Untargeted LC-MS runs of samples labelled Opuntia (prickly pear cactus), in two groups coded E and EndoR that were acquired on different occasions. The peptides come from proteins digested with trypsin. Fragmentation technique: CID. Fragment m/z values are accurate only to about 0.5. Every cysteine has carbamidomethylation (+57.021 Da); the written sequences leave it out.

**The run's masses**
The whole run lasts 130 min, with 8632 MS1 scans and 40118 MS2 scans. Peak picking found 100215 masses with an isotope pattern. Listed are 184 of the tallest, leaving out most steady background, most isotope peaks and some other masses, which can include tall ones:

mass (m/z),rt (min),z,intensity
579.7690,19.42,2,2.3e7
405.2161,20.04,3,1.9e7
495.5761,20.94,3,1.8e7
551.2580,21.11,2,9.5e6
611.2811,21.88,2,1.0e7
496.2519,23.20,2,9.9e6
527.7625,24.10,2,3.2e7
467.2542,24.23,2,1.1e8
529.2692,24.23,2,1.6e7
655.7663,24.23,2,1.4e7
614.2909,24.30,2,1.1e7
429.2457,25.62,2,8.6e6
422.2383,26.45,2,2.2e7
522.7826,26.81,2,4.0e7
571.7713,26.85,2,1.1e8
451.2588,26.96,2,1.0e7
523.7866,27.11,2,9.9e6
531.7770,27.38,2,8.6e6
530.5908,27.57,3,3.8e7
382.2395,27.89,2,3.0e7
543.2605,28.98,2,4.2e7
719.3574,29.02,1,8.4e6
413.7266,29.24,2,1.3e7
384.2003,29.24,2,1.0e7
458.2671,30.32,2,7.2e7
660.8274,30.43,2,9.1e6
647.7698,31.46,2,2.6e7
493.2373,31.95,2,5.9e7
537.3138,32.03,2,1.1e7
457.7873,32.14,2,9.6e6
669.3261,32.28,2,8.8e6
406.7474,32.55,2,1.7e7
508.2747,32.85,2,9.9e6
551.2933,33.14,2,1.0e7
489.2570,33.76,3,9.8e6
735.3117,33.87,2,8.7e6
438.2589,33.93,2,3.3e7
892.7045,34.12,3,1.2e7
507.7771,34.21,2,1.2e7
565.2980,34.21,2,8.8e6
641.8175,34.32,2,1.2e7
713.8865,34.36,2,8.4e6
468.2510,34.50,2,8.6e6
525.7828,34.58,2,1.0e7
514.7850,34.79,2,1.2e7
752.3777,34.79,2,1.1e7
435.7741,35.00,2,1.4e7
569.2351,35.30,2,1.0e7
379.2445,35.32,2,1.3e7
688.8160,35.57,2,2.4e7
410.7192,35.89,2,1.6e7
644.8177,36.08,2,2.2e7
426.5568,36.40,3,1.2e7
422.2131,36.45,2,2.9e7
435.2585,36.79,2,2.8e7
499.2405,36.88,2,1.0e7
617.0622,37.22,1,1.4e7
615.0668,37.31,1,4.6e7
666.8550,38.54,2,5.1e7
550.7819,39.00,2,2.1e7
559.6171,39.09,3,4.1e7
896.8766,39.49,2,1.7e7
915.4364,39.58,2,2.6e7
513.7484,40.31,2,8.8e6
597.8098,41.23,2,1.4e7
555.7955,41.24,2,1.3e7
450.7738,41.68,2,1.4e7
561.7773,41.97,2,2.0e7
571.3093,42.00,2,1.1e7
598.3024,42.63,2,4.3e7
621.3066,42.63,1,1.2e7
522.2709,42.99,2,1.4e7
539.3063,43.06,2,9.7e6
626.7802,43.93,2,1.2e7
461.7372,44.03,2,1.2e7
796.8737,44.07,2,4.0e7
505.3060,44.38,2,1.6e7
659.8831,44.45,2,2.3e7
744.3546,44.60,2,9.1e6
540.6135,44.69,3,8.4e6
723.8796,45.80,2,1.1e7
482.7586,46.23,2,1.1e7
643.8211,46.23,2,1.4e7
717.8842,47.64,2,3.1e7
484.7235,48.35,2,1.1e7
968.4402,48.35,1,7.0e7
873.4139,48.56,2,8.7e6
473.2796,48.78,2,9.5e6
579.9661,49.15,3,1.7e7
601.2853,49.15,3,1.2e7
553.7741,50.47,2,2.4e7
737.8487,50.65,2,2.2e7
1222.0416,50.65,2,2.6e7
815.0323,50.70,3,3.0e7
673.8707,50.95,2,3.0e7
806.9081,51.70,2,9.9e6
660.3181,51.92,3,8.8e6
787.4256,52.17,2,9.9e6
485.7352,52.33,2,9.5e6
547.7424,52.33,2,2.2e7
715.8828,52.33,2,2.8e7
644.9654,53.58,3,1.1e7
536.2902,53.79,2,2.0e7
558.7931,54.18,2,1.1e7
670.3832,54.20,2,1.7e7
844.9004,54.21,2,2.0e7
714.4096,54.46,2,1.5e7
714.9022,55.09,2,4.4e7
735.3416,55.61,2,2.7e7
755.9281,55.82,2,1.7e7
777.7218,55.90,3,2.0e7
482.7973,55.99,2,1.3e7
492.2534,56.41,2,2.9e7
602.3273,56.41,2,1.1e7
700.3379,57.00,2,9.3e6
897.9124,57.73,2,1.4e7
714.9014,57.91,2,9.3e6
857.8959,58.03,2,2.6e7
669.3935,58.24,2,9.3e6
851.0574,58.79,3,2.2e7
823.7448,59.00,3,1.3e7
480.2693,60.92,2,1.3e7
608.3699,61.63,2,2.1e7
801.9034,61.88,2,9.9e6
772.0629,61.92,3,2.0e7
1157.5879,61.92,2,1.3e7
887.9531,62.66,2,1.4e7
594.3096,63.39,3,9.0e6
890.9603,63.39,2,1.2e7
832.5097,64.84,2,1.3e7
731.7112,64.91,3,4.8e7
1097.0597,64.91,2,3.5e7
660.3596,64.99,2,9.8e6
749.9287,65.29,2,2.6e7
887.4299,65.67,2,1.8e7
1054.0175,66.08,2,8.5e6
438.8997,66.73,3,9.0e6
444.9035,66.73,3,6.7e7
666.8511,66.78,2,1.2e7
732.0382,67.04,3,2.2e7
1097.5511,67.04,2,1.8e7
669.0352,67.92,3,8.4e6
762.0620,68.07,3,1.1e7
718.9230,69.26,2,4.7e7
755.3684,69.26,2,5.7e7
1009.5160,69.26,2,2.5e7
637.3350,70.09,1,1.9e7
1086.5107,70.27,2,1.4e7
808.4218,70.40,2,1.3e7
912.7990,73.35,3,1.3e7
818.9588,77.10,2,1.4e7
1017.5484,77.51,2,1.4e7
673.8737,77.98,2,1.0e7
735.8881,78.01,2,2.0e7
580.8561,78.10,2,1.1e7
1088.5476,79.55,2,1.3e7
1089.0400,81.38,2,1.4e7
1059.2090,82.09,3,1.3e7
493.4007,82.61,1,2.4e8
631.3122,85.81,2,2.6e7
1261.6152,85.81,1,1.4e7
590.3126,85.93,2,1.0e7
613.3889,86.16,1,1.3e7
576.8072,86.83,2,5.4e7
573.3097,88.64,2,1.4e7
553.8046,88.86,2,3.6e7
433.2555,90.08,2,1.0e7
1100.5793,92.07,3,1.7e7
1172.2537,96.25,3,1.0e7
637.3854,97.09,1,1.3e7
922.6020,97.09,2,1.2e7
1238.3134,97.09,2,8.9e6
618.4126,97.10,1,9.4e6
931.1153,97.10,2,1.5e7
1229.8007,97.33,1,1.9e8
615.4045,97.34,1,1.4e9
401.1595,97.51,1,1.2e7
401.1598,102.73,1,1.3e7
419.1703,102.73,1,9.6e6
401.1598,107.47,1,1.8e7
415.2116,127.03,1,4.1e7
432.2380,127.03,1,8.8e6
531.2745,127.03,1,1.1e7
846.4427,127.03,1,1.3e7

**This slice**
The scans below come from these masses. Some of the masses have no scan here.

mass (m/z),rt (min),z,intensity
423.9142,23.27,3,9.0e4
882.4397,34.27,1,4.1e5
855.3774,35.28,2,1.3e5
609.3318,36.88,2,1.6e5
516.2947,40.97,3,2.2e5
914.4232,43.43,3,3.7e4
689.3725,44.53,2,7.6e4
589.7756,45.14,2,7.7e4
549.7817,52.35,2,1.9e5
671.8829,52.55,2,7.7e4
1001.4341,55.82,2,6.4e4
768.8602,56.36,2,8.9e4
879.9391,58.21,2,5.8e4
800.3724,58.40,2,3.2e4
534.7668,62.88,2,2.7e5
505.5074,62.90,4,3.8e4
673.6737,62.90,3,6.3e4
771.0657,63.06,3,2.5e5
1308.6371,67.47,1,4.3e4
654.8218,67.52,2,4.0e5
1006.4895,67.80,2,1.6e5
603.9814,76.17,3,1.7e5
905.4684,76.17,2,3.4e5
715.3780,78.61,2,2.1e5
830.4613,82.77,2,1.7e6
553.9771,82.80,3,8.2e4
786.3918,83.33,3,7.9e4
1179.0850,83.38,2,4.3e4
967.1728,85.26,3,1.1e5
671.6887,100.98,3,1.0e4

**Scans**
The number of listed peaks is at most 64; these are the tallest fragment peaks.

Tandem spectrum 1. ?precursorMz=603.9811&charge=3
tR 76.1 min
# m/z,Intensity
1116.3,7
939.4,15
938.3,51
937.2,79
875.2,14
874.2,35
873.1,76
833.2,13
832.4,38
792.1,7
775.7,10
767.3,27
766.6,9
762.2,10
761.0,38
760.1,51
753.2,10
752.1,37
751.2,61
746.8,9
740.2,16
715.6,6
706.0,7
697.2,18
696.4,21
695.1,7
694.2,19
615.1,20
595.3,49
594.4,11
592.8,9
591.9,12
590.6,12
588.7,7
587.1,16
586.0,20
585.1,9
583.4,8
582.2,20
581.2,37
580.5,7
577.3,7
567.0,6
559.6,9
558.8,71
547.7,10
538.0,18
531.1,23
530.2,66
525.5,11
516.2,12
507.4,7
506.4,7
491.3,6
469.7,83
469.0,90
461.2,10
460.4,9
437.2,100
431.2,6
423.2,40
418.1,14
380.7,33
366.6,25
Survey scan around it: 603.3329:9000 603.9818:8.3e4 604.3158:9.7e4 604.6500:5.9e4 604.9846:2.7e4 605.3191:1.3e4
Top hit: [Gln->pyro-Glu]-QSPGGHNVIWGLYSALK
ID confidence: 99%
Annotated peaks: 437.2 b9++, 469.0 y8++, 937.2 y8, 873.1 b9, 558.8 b11++, 530.2 b10++, 751.2 y7, 938.3 y8 isotope, 760.1 b8, 832.4 b16++, 581.2 y5, 752.1 y7 isotope, 874.2 b9 isotope, 380.7 b8++, 615.1 b12++, 694.2 y6, 538.0 y15+++, 740.2 b14++, 418.1 y4, 525.5 y9++, 775.7 b15++, 766.6 b15-H2O++, 695.1 y6 isotope, 1116.3 b11

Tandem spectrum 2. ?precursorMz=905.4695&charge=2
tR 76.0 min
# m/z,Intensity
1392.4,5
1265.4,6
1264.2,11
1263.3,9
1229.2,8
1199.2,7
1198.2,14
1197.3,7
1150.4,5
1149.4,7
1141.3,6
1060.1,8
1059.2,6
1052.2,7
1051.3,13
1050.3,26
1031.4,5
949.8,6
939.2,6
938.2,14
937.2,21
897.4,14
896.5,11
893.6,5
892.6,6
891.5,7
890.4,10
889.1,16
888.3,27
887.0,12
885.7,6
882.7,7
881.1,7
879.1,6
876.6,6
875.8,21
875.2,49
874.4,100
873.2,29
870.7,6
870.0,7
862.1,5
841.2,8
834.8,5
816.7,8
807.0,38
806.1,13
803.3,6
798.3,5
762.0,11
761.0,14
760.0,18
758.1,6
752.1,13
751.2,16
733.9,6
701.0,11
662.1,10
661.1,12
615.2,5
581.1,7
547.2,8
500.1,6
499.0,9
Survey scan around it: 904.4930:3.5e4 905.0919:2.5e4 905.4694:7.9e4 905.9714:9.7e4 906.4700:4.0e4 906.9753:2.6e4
The same neutral mass as scan 1, at another charge and at about the same time. Recurring here: scan 1's b8, b9, y5, y7 and y8.
Top hit: [Gln->pyro-Glu]-QSPGGHNVIWGLYSALK
ID confidence: 99%
Annotated peaks: 873.2 b9, 1050.3 y9, 937.2 y8, 760.0 b8, 751.2 y7, 938.2 y8 isotope, 1051.3 y9 isotope, 661.1 b7, 896.5 prec-H2O++, 701.0 y12++, 547.2 b6, 581.1 y5, 1149.4 y10, 1059.2 b10, 1392.4 b13, 1150.4 y10 isotope

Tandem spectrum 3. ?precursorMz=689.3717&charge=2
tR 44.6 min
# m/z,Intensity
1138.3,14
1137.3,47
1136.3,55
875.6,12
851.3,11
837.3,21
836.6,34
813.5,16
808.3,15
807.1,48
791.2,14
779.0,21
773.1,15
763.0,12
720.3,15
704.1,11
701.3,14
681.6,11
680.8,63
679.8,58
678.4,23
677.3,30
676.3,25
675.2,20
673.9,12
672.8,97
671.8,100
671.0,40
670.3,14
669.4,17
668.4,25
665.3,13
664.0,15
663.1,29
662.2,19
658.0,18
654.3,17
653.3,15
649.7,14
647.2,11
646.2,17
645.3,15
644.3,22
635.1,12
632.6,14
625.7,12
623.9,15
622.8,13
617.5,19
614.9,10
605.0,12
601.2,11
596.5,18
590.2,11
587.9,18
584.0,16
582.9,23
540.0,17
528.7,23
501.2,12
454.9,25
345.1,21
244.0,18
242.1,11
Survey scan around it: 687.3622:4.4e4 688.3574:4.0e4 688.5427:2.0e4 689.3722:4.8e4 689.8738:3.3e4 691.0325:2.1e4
Top hit: IQGSSNFSVLTPK
ID confidence: 65%
Could also be: anything else (35%)
Annotated peaks: 1136.3 y11, 1137.3 y11 isotope, 644.3 y6, 345.1 y3, 244.0 y2, 791.2 y7, 242.1 b2

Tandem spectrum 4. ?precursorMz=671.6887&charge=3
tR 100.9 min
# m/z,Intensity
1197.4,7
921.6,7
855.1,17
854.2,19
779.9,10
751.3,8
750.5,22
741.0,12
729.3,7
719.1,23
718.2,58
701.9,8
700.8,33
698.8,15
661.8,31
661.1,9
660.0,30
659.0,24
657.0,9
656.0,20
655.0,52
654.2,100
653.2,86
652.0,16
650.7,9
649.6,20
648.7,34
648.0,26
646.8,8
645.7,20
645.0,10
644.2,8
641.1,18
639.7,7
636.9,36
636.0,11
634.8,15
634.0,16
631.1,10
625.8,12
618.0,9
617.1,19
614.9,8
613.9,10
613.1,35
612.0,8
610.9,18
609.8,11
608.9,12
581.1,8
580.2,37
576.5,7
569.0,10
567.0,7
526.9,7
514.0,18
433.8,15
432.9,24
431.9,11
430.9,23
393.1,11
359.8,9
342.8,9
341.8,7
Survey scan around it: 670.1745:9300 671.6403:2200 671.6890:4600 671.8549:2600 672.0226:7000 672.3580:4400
Top hit: GLDDIVQILNDVTGNLDAK
ID confidence: 90%
Annotated peaks: 718.2 y7, 580.2 y11++, 636.9 y12++, 613.1 b6, 648.7 b12++, 700.8 y13++, 719.1 y7 isotope, 750.5 y14++, 617.1 y6, 854.2 b8, 514.0 b5, 698.8 b13++, 613.9 b6 isotope, 618.0 y6 isotope

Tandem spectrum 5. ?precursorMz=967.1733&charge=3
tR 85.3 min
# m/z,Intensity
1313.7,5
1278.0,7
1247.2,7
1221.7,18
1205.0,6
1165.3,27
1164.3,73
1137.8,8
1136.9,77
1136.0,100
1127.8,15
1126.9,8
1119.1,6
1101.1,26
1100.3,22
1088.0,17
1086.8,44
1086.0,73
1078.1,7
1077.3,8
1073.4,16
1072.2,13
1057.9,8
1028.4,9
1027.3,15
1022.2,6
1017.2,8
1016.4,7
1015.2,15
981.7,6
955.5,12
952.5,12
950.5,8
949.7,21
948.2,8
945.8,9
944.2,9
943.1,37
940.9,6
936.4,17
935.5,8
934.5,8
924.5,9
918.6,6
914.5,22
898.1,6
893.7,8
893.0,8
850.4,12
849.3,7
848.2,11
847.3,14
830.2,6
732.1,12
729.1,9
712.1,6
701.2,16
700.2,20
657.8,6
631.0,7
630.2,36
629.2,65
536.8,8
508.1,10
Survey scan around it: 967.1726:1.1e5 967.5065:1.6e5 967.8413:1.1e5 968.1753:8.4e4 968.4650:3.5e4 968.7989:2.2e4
Top hit: STSALLGVPLGHN[Deamidated]SSYLEGPAFAPPFIR
ID confidence: 80%
Could also be: anything else (20%)
Annotated peaks: 1136.0 b23++ or y21++, 1164.3 y22++, 1086.0 y20++, 629.2 y5, 943.1 b19++, 1100.3 b22++, 914.5 b18++, 700.2 y6, 1015.2 y9, 1027.3 b21++, 847.3 y7, 1072.2 y10, 952.5 y17++, 508.1 y9++, 729.1 b8, 536.8 y10++, 1016.4 y9 isotope, 657.8 y12++

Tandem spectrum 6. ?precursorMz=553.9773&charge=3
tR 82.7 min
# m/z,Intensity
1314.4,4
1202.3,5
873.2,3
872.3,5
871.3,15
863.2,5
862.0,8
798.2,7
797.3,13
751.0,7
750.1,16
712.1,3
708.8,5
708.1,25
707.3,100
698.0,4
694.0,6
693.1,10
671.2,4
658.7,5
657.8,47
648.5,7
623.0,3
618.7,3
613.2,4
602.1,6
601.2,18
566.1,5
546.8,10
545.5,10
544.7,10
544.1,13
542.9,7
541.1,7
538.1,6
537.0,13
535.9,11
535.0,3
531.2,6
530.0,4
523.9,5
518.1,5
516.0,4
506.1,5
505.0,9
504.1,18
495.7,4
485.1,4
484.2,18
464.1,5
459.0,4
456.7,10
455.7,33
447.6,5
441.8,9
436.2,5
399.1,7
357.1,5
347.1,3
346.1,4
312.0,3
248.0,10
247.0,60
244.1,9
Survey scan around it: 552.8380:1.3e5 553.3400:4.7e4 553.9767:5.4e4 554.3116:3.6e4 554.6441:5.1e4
Top hit: VLVTGAAGQIGYALVPM
ID confidence: 90%
Annotated peaks: 707.3 b15++, 247.0 y2, 657.8 b14++, 455.7 b10++, 484.2 b11++, 601.2 b13++, 750.1 y7, 797.3 b9, 693.1 y6, 751.0 y7 isotope, 798.2 b9 isotope, 541.1 b6, 399.1 b9++, 459.0 y4, 346.1 y3, 1314.4 b14, 312.0 b3

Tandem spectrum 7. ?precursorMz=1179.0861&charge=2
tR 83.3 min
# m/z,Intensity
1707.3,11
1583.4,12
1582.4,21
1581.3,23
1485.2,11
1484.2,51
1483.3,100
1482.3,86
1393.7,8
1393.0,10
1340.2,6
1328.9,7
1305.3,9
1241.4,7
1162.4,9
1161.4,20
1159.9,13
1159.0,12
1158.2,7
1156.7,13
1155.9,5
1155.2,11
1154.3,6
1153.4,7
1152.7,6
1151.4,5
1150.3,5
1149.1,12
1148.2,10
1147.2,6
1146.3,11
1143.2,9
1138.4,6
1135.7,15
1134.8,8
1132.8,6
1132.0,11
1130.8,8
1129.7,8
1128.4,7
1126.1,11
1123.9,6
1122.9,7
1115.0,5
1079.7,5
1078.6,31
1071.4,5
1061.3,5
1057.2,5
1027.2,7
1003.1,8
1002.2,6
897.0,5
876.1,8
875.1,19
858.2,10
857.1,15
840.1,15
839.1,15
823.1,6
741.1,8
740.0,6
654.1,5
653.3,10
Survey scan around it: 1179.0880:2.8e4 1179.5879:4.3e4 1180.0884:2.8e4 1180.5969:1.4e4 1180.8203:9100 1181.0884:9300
Top hit: SSTSWNIVPSSWQFGQTFIGK
ID confidence: 85%
Could also be: anything else (15%)
Annotated peaks: 1482.3 y13, 1581.3 y14, 1582.4 y14 isotope, 875.1 b8, 857.1 b8-H2O, 1135.7 y20++, 1146.3 b11, 876.1 b8 isotope, 1128.4 b11-H2O, 1147.2 b11 isotope, 897.0 y8

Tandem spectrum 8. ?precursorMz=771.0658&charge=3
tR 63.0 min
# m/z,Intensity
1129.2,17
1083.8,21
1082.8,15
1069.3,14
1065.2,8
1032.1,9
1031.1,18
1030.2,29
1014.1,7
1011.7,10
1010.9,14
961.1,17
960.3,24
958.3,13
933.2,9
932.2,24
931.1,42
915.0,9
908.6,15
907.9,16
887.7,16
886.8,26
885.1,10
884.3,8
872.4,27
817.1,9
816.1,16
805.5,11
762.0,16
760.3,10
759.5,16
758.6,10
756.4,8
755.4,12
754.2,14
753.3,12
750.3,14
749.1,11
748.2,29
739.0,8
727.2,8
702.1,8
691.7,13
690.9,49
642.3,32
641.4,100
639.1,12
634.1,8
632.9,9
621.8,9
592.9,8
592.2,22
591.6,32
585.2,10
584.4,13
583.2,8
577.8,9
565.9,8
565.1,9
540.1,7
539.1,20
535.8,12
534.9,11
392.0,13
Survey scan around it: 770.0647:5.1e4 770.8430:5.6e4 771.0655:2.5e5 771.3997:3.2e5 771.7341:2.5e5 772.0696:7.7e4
Top hit: LLENEKNEVIVVDNYFTGSK
ID confidence: 99%
Annotated peaks: 641.4 b11++, 690.9 b12++, 931.1 y8, 591.6 b10++, 1030.2 y9, 748.2 b13++, 886.8 b15++, 932.2 y8 isotope, 960.3 b16++, 539.1 y5, 1031.1 y9 isotope, 1129.2 y10, 816.1 y7, 1082.8 b19++, 1069.3 b9, 1010.9 b17++, 392.0 y4, 805.5 b14++, 621.8 y11++, 565.1 y10++, 817.1 y7 isotope, 702.1 y6, 739.0 b13-H2O++, 727.2 b6, 540.1 y5 isotope

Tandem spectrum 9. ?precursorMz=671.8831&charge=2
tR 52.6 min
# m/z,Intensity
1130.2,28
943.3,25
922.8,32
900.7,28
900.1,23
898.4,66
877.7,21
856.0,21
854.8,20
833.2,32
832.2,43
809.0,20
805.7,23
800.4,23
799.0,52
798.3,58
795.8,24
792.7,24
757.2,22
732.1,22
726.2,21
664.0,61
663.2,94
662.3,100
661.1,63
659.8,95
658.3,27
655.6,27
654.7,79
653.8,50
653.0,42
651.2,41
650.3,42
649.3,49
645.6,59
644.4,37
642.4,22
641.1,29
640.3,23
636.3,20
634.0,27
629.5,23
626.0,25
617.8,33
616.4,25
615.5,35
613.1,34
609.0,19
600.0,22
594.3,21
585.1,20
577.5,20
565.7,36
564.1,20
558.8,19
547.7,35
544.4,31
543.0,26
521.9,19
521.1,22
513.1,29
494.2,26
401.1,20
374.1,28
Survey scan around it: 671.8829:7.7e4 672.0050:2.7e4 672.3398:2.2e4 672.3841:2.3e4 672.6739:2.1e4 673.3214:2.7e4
Top hit: no peptide assigned

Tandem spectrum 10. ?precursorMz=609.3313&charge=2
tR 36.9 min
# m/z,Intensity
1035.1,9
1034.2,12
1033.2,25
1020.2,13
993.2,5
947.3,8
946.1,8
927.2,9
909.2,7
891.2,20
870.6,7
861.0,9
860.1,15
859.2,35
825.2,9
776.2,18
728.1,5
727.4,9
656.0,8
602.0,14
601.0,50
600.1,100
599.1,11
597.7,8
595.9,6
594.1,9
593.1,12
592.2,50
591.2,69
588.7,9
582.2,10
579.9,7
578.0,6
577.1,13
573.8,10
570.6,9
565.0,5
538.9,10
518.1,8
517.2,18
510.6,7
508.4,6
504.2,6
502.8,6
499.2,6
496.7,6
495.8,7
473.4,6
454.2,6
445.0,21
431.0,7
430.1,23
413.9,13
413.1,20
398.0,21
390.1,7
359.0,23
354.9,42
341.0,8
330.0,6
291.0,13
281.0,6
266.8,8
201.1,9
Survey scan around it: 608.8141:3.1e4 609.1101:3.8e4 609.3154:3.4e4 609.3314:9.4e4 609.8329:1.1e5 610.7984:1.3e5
Top hit: LASSPCVLVSGK
ID confidence: 95%
Annotated peaks: 600.1 prec-H2O++, 859.2 y8, 1033.2 y10, 359.0 b4, 430.1 y8++, 517.2 y10++, 860.1 y8 isotope, 291.0 y3, 1034.2 y10 isotope, 927.2 b9, 946.1 y9, 341.0 b4-H2O, 909.2 b9-H2O, 390.1 y4

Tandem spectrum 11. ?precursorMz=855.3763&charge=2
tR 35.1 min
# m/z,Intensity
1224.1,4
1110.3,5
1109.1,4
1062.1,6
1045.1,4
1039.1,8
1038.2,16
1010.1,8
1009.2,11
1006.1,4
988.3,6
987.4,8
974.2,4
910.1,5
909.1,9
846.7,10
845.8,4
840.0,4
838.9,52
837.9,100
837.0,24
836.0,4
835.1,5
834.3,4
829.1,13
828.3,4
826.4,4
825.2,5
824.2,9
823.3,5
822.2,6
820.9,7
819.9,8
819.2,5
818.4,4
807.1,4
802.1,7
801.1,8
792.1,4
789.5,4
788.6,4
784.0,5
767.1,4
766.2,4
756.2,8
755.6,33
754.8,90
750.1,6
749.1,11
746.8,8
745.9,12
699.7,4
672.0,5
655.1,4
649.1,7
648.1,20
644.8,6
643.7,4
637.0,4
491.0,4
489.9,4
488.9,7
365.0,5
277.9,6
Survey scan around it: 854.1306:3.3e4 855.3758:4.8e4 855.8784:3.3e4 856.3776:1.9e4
Top hit: SNPTSNAECTPADAFK
ID confidence: 80%
Could also be: anything else (20%)
Annotated peaks: 754.8 y14++, 648.1 y6, 1038.2 y9, 745.9 y14-H2O++, 749.1 y7, 909.1 y8, 1039.1 y9 isotope, 801.1 b8, 649.1 y6 isotope, 1062.1 b10, 750.1 y7 isotope, 784.0 b8-NH3, 365.0 y3, 672.0 b7, 910.1 y8 isotope, 655.1 b7-NH3, 1045.1 b10-NH3

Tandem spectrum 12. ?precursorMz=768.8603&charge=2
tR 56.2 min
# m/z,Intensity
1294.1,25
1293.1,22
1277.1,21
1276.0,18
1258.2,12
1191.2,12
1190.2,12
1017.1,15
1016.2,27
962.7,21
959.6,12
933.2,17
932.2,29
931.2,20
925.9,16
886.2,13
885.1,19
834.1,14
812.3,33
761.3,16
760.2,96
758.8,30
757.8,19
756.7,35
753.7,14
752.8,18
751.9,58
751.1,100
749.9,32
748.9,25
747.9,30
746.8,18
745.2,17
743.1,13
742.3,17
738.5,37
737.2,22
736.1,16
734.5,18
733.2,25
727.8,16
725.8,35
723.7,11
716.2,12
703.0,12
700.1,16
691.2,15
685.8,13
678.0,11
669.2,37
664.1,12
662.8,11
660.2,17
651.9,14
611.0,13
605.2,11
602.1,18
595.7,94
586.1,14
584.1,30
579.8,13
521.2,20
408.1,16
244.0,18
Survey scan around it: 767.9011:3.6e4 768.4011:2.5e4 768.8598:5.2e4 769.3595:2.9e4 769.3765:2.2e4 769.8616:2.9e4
Top hit: MM[Oxidation]EIMDENLGLPK
ID confidence: 65%
Could also be: M[Oxidation]MEIMDENLGLPK (25%)
Annotated peaks, assuming the first: 1016.2 y9, 1293.1 b11, 521.2 b4, 885.1 y8, 244.0 y2, 408.1 b3, 1017.1 y9 isotope, 651.9 b5, 886.2 y8 isotope, 1258.2 y11

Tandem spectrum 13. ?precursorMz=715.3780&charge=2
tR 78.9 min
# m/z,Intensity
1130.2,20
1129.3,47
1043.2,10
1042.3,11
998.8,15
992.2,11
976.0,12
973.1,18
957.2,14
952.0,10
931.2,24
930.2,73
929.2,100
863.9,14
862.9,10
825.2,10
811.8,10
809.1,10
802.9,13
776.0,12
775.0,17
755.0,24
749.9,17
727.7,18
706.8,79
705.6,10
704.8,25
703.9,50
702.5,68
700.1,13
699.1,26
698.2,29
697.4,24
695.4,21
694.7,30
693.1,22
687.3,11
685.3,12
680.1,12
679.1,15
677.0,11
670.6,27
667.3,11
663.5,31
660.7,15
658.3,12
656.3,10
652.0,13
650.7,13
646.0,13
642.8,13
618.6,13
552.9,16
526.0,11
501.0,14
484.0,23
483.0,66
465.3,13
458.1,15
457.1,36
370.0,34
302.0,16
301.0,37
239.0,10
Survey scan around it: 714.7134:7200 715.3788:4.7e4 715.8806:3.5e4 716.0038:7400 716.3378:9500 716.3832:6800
Top hit: NWSLPDFLPNVK
ID confidence: 60%
Could also be: anything else (40%)
Annotated peaks: 929.2 y8, 930.2 y8 isotope, 483.0 b4-H2O, 1129.3 y10, 301.0 b2, 457.1 y4, 370.0 b3-H2O, 1130.2 y10 isotope, 973.1 b8, 501.0 b4, 465.3 y8++, 658.3 y11++, 1042.3 y9

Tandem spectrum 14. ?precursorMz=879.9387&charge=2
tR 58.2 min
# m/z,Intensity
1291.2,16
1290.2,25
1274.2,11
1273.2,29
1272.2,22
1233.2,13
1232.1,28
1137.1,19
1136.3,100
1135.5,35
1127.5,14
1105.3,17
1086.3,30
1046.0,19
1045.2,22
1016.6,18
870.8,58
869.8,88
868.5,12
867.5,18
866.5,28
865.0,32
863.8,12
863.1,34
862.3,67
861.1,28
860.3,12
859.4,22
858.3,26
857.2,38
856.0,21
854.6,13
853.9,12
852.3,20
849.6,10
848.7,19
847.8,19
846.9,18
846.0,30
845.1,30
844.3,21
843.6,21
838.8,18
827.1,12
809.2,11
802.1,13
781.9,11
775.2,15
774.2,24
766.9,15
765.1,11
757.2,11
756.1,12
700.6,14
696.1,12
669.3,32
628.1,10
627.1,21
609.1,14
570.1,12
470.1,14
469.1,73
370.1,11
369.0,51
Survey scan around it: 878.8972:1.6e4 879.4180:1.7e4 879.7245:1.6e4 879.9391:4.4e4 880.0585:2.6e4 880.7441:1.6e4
Top hit: SYGGYSVSLAFGTPPQK
ID confidence: 90%
Annotated peaks: 469.1 y4, 845.1 y8, 1290.2 b13, 774.2 y7, 1045.2 y10, 627.1 y6, 1046.0 y10 isotope, 1291.2 b13 isotope, 775.2 y7 isotope, 609.1 y6-H2O, 470.1 y4 isotope, 696.1 b7-H2O, 756.1 y7-H2O, 570.1 y5, 628.1 y6 isotope

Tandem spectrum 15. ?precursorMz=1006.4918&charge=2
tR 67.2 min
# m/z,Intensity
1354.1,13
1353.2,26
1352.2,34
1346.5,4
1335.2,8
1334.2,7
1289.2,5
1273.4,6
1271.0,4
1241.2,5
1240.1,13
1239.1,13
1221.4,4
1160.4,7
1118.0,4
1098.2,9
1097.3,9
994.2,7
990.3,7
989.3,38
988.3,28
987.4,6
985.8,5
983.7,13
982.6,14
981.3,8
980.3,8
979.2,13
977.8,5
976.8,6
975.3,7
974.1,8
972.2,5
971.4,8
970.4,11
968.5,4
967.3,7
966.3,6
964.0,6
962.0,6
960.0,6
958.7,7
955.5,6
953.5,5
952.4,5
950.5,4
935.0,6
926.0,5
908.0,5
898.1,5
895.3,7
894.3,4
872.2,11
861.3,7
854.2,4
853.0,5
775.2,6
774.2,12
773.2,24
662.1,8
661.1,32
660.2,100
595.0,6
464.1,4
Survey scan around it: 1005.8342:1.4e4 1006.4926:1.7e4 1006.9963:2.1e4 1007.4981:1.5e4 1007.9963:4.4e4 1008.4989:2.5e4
Top hit: IWM[Oxidation]FSGDTDAVIPVTSTR
ID confidence: 90%
Annotated peaks: 660.2 y6, 1352.2 b12, 661.1 y6 isotope, 1353.2 b12 isotope, 773.2 y7, 1239.1 b11, 774.2 y7 isotope, 872.2 y8, 1334.2 b12-H2O, 853.0 b7, 1221.4 b11-H2O, 464.1 y4

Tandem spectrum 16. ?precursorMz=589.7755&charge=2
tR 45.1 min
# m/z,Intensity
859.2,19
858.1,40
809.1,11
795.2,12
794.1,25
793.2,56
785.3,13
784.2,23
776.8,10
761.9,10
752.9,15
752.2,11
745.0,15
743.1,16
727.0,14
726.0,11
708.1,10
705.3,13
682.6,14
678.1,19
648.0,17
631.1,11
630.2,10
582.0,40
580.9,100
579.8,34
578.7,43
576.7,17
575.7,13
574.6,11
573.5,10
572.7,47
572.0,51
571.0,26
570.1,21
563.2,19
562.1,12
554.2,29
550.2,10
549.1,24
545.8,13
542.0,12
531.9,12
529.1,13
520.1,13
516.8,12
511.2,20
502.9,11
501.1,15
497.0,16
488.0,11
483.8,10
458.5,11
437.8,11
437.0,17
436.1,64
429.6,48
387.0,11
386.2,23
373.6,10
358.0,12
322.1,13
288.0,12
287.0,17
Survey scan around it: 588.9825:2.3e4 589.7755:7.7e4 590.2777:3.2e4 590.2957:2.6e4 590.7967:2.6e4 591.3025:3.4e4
Top hit: GNDVDEIFNR
ID confidence: 98%
Annotated peaks: 580.9 prec-H2O++, 436.1 y3, 793.2 y6, 794.1 y6 isotope, 549.1 y4, 386.2 b4, 678.1 y5, 437.0 y3 isotope, 287.0 b3, 743.1 b7, 501.1 b5, 358.0 a4, 550.2 y4 isotope

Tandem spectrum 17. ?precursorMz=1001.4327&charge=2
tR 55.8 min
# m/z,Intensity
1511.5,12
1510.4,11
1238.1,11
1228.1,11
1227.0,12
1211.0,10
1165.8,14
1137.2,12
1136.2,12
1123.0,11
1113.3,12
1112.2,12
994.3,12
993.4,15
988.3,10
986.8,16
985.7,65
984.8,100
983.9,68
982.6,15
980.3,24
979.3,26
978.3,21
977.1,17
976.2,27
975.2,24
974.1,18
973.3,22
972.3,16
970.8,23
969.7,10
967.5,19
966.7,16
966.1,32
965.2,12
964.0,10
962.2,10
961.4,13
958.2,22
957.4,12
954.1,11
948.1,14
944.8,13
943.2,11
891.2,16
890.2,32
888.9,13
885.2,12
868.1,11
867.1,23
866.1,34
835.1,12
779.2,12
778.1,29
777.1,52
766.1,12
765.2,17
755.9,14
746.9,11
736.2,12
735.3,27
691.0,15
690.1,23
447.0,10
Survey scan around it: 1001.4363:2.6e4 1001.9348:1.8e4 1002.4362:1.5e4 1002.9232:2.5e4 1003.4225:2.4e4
Top hit: YAVYDYDFVTSENCQK
ID confidence: 60%
Could also be: anything else (40%)
Annotated peaks: 866.1 y7, 890.2 b7, 867.1 y7 isotope, 765.2 y6, 891.2 b7 isotope, 965.2 y8, 1112.2 y9

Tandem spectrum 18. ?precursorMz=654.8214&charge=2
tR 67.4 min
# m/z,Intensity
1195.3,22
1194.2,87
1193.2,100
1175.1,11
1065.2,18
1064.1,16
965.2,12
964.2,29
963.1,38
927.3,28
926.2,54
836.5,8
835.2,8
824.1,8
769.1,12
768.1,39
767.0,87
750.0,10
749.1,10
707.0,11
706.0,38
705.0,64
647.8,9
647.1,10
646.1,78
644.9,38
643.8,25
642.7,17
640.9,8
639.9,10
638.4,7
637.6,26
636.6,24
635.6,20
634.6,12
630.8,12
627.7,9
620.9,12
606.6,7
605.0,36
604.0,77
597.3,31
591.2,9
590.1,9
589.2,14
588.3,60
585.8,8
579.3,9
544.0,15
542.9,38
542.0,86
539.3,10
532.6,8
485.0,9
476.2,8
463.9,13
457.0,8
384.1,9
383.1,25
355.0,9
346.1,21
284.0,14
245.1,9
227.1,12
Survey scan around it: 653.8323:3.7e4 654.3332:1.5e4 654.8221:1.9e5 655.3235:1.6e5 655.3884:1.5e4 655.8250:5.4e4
Top hit: EVVFEYPVTEP
ID confidence: 98%
Annotated peaks: 1193.2 b10, 1194.2 b10 isotope, 767.0 b6, 542.0 y5, 604.0 b5, 705.0 y6, 768.1 b6 isotope, 706.0 y6 isotope, 963.1 b8, 542.9 y5 isotope, 605.0 b5 isotope, 964.2 b8 isotope, 346.1 y3, 1064.1 b9, 749.1 b6-H2O, 245.1 y2, 457.0 b4-H2O

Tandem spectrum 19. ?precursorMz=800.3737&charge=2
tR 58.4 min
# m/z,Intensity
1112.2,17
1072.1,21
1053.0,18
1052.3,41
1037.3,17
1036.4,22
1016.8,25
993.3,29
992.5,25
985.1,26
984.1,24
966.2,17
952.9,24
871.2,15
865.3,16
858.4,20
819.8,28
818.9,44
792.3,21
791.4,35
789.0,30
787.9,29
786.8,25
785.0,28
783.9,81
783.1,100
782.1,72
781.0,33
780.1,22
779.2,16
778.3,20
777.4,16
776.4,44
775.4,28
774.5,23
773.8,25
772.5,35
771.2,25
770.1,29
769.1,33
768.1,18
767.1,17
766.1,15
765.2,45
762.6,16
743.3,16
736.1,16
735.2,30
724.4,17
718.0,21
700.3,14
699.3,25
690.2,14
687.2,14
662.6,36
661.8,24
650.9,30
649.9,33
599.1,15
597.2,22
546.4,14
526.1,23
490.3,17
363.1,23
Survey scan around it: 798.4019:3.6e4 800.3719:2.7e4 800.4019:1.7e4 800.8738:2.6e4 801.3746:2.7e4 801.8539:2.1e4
Top hit: AMVWQNSWAYSTR
ID confidence: 99%
Annotated peaks: 783.1 y6, 765.2 y12++, 791.4 prec-H2O++, 649.9 y10++, 699.3 y11++, 526.1 y4, 363.1 y3, 597.2 y5

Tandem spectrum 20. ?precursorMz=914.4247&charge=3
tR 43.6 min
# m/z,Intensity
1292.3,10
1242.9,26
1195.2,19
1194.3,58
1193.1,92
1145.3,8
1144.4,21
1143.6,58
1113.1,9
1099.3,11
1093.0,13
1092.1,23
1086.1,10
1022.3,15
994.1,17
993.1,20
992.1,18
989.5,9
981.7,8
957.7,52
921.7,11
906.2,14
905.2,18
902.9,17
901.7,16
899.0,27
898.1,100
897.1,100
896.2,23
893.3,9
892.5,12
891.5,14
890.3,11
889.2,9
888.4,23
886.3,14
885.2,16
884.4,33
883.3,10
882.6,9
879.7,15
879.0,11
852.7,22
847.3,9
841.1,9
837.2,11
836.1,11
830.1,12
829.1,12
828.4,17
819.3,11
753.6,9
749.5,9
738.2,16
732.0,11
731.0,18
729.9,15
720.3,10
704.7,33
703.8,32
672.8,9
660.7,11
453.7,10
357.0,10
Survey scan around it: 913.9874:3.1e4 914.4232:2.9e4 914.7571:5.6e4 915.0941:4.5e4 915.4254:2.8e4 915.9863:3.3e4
Top hit: DAAVVDQEAPEASGEKYEYQAEVSR
ID confidence: 90%
Annotated peaks: 1193.1 y21++, 1143.6 y20++, 957.7 y17++, 1242.9 y22++, 828.4 b8, 1022.3 y18++, 729.9 y12++, 357.0 b4, 1086.1 y19++

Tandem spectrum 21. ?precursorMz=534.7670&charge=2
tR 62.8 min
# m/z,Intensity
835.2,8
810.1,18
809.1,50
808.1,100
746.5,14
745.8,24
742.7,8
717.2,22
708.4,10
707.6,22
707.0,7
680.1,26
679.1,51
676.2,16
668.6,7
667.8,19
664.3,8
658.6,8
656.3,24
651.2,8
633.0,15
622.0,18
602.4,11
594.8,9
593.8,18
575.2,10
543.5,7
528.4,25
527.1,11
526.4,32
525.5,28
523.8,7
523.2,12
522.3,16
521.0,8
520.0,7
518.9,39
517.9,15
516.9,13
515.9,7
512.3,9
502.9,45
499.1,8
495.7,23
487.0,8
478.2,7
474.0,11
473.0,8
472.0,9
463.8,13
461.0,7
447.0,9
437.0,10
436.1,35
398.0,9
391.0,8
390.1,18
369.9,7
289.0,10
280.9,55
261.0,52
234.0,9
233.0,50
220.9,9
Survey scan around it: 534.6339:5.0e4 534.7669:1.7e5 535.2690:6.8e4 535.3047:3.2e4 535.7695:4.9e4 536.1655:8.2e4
Top hit: FLEGWFNR
ID confidence: 99%
Annotated peaks: 808.1 y6, 261.0 b2, 679.1 y5, 233.0 a2, 809.1 y6 isotope, 436.1 y3, 525.5 prec-H2O++, 680.1 y5 isotope, 390.1 b3, 622.0 y4, 633.0 b5, 289.0 y2, 437.0 y3 isotope, 447.0 b4, 461.0 y7++

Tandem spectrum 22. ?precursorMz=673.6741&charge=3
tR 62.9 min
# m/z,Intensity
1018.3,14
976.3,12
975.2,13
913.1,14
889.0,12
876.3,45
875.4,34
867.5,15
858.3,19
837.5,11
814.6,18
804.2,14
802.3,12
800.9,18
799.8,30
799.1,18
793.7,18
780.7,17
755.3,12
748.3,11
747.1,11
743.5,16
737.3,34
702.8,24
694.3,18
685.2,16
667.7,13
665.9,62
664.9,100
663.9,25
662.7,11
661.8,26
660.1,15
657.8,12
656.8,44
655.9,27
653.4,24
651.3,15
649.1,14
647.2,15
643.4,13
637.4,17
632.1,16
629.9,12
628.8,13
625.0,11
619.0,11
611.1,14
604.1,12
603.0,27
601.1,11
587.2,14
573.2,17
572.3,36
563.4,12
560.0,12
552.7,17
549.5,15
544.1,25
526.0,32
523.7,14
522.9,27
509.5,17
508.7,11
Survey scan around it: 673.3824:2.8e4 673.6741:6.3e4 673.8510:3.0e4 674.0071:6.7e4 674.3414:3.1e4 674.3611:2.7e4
Top hit: CRKEDLELVEDVLDSAK
ID confidence: 99%
Annotated peaks: 876.3 y8, 572.3 b9++, 522.9 b8++, 694.3 b11++, 802.3 b6

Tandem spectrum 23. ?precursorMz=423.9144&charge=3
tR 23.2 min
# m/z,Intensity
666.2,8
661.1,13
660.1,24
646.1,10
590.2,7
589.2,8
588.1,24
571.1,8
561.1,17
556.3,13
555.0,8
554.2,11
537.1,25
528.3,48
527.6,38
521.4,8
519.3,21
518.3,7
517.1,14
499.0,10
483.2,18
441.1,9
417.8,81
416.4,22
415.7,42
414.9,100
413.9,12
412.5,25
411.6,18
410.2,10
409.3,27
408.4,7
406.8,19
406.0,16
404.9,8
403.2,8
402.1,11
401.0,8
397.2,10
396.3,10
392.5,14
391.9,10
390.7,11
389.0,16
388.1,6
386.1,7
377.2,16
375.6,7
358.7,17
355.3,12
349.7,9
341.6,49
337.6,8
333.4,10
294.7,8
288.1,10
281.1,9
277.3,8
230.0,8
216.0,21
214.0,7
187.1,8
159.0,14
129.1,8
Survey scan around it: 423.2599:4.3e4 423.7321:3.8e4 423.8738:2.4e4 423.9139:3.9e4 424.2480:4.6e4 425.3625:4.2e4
Top hit: SKPQIQAQTLR
ID confidence: 99%
Annotated peaks: 414.9 y7++, 417.8 prec-H2O+++, 341.6 b6++, 528.3 y9++, 588.1 y5, 216.0 b2, 358.7 y6++, 377.2 b7++, 389.0 y3, 517.1 y4, 554.2 b5, 288.1 y2, 441.1 b4 or b8++, 589.2 y5 isotope, 294.7 y5++

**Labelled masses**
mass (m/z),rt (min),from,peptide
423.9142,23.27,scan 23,SKPQIQAQTLR
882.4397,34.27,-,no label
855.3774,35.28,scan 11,SNPTSNAECTPADAFK (uncertain)
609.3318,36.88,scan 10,LASSPCVLVSGK
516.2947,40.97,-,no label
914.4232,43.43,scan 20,DAAVVDQEAPEASGEKYEYQAEVSR
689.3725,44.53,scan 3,IQGSSNFSVLTPK (uncertain)
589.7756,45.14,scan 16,GNDVDEIFNR
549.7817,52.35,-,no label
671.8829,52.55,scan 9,no label
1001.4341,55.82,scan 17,YAVYDYDFVTSENCQK (uncertain)
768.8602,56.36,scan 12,MM[Oxidation]EIMDENLGLPK (site uncertain)
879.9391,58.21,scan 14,SYGGYSVSLAFGTPPQK
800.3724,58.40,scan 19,AMVWQNSWAYSTR
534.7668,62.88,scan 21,FLEGWFNR
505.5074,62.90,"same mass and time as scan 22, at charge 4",CRKEDLELVEDVLDSAK
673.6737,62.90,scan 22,CRKEDLELVEDVLDSAK
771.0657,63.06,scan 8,LLENEKNEVIVVDNYFTGSK
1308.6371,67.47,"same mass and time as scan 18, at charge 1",EVVFEYPVTEP
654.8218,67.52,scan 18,EVVFEYPVTEP
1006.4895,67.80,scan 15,IWM[Oxidation]FSGDTDAVIPVTSTR
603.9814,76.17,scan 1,[Gln->pyro-Glu]-QSPGGHNVIWGLYSALK
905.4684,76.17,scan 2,[Gln->pyro-Glu]-QSPGGHNVIWGLYSALK
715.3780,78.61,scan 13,NWSLPDFLPNVK (uncertain)
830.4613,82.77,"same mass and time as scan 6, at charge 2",VLVTGAAGQIGYALVPM
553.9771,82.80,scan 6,VLVTGAAGQIGYALVPM
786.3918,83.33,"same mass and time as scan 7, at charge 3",SSTSWNIVPSSWQFGQTFIGK
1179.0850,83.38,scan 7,SSTSWNIVPSSWQFGQTFIGK
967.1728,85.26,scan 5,STSALLGVPLGHN[Deamidated]SSYLEGPAFAPPFIR (uncertain)
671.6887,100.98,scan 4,GLDDIVQILNDVTGNLDAK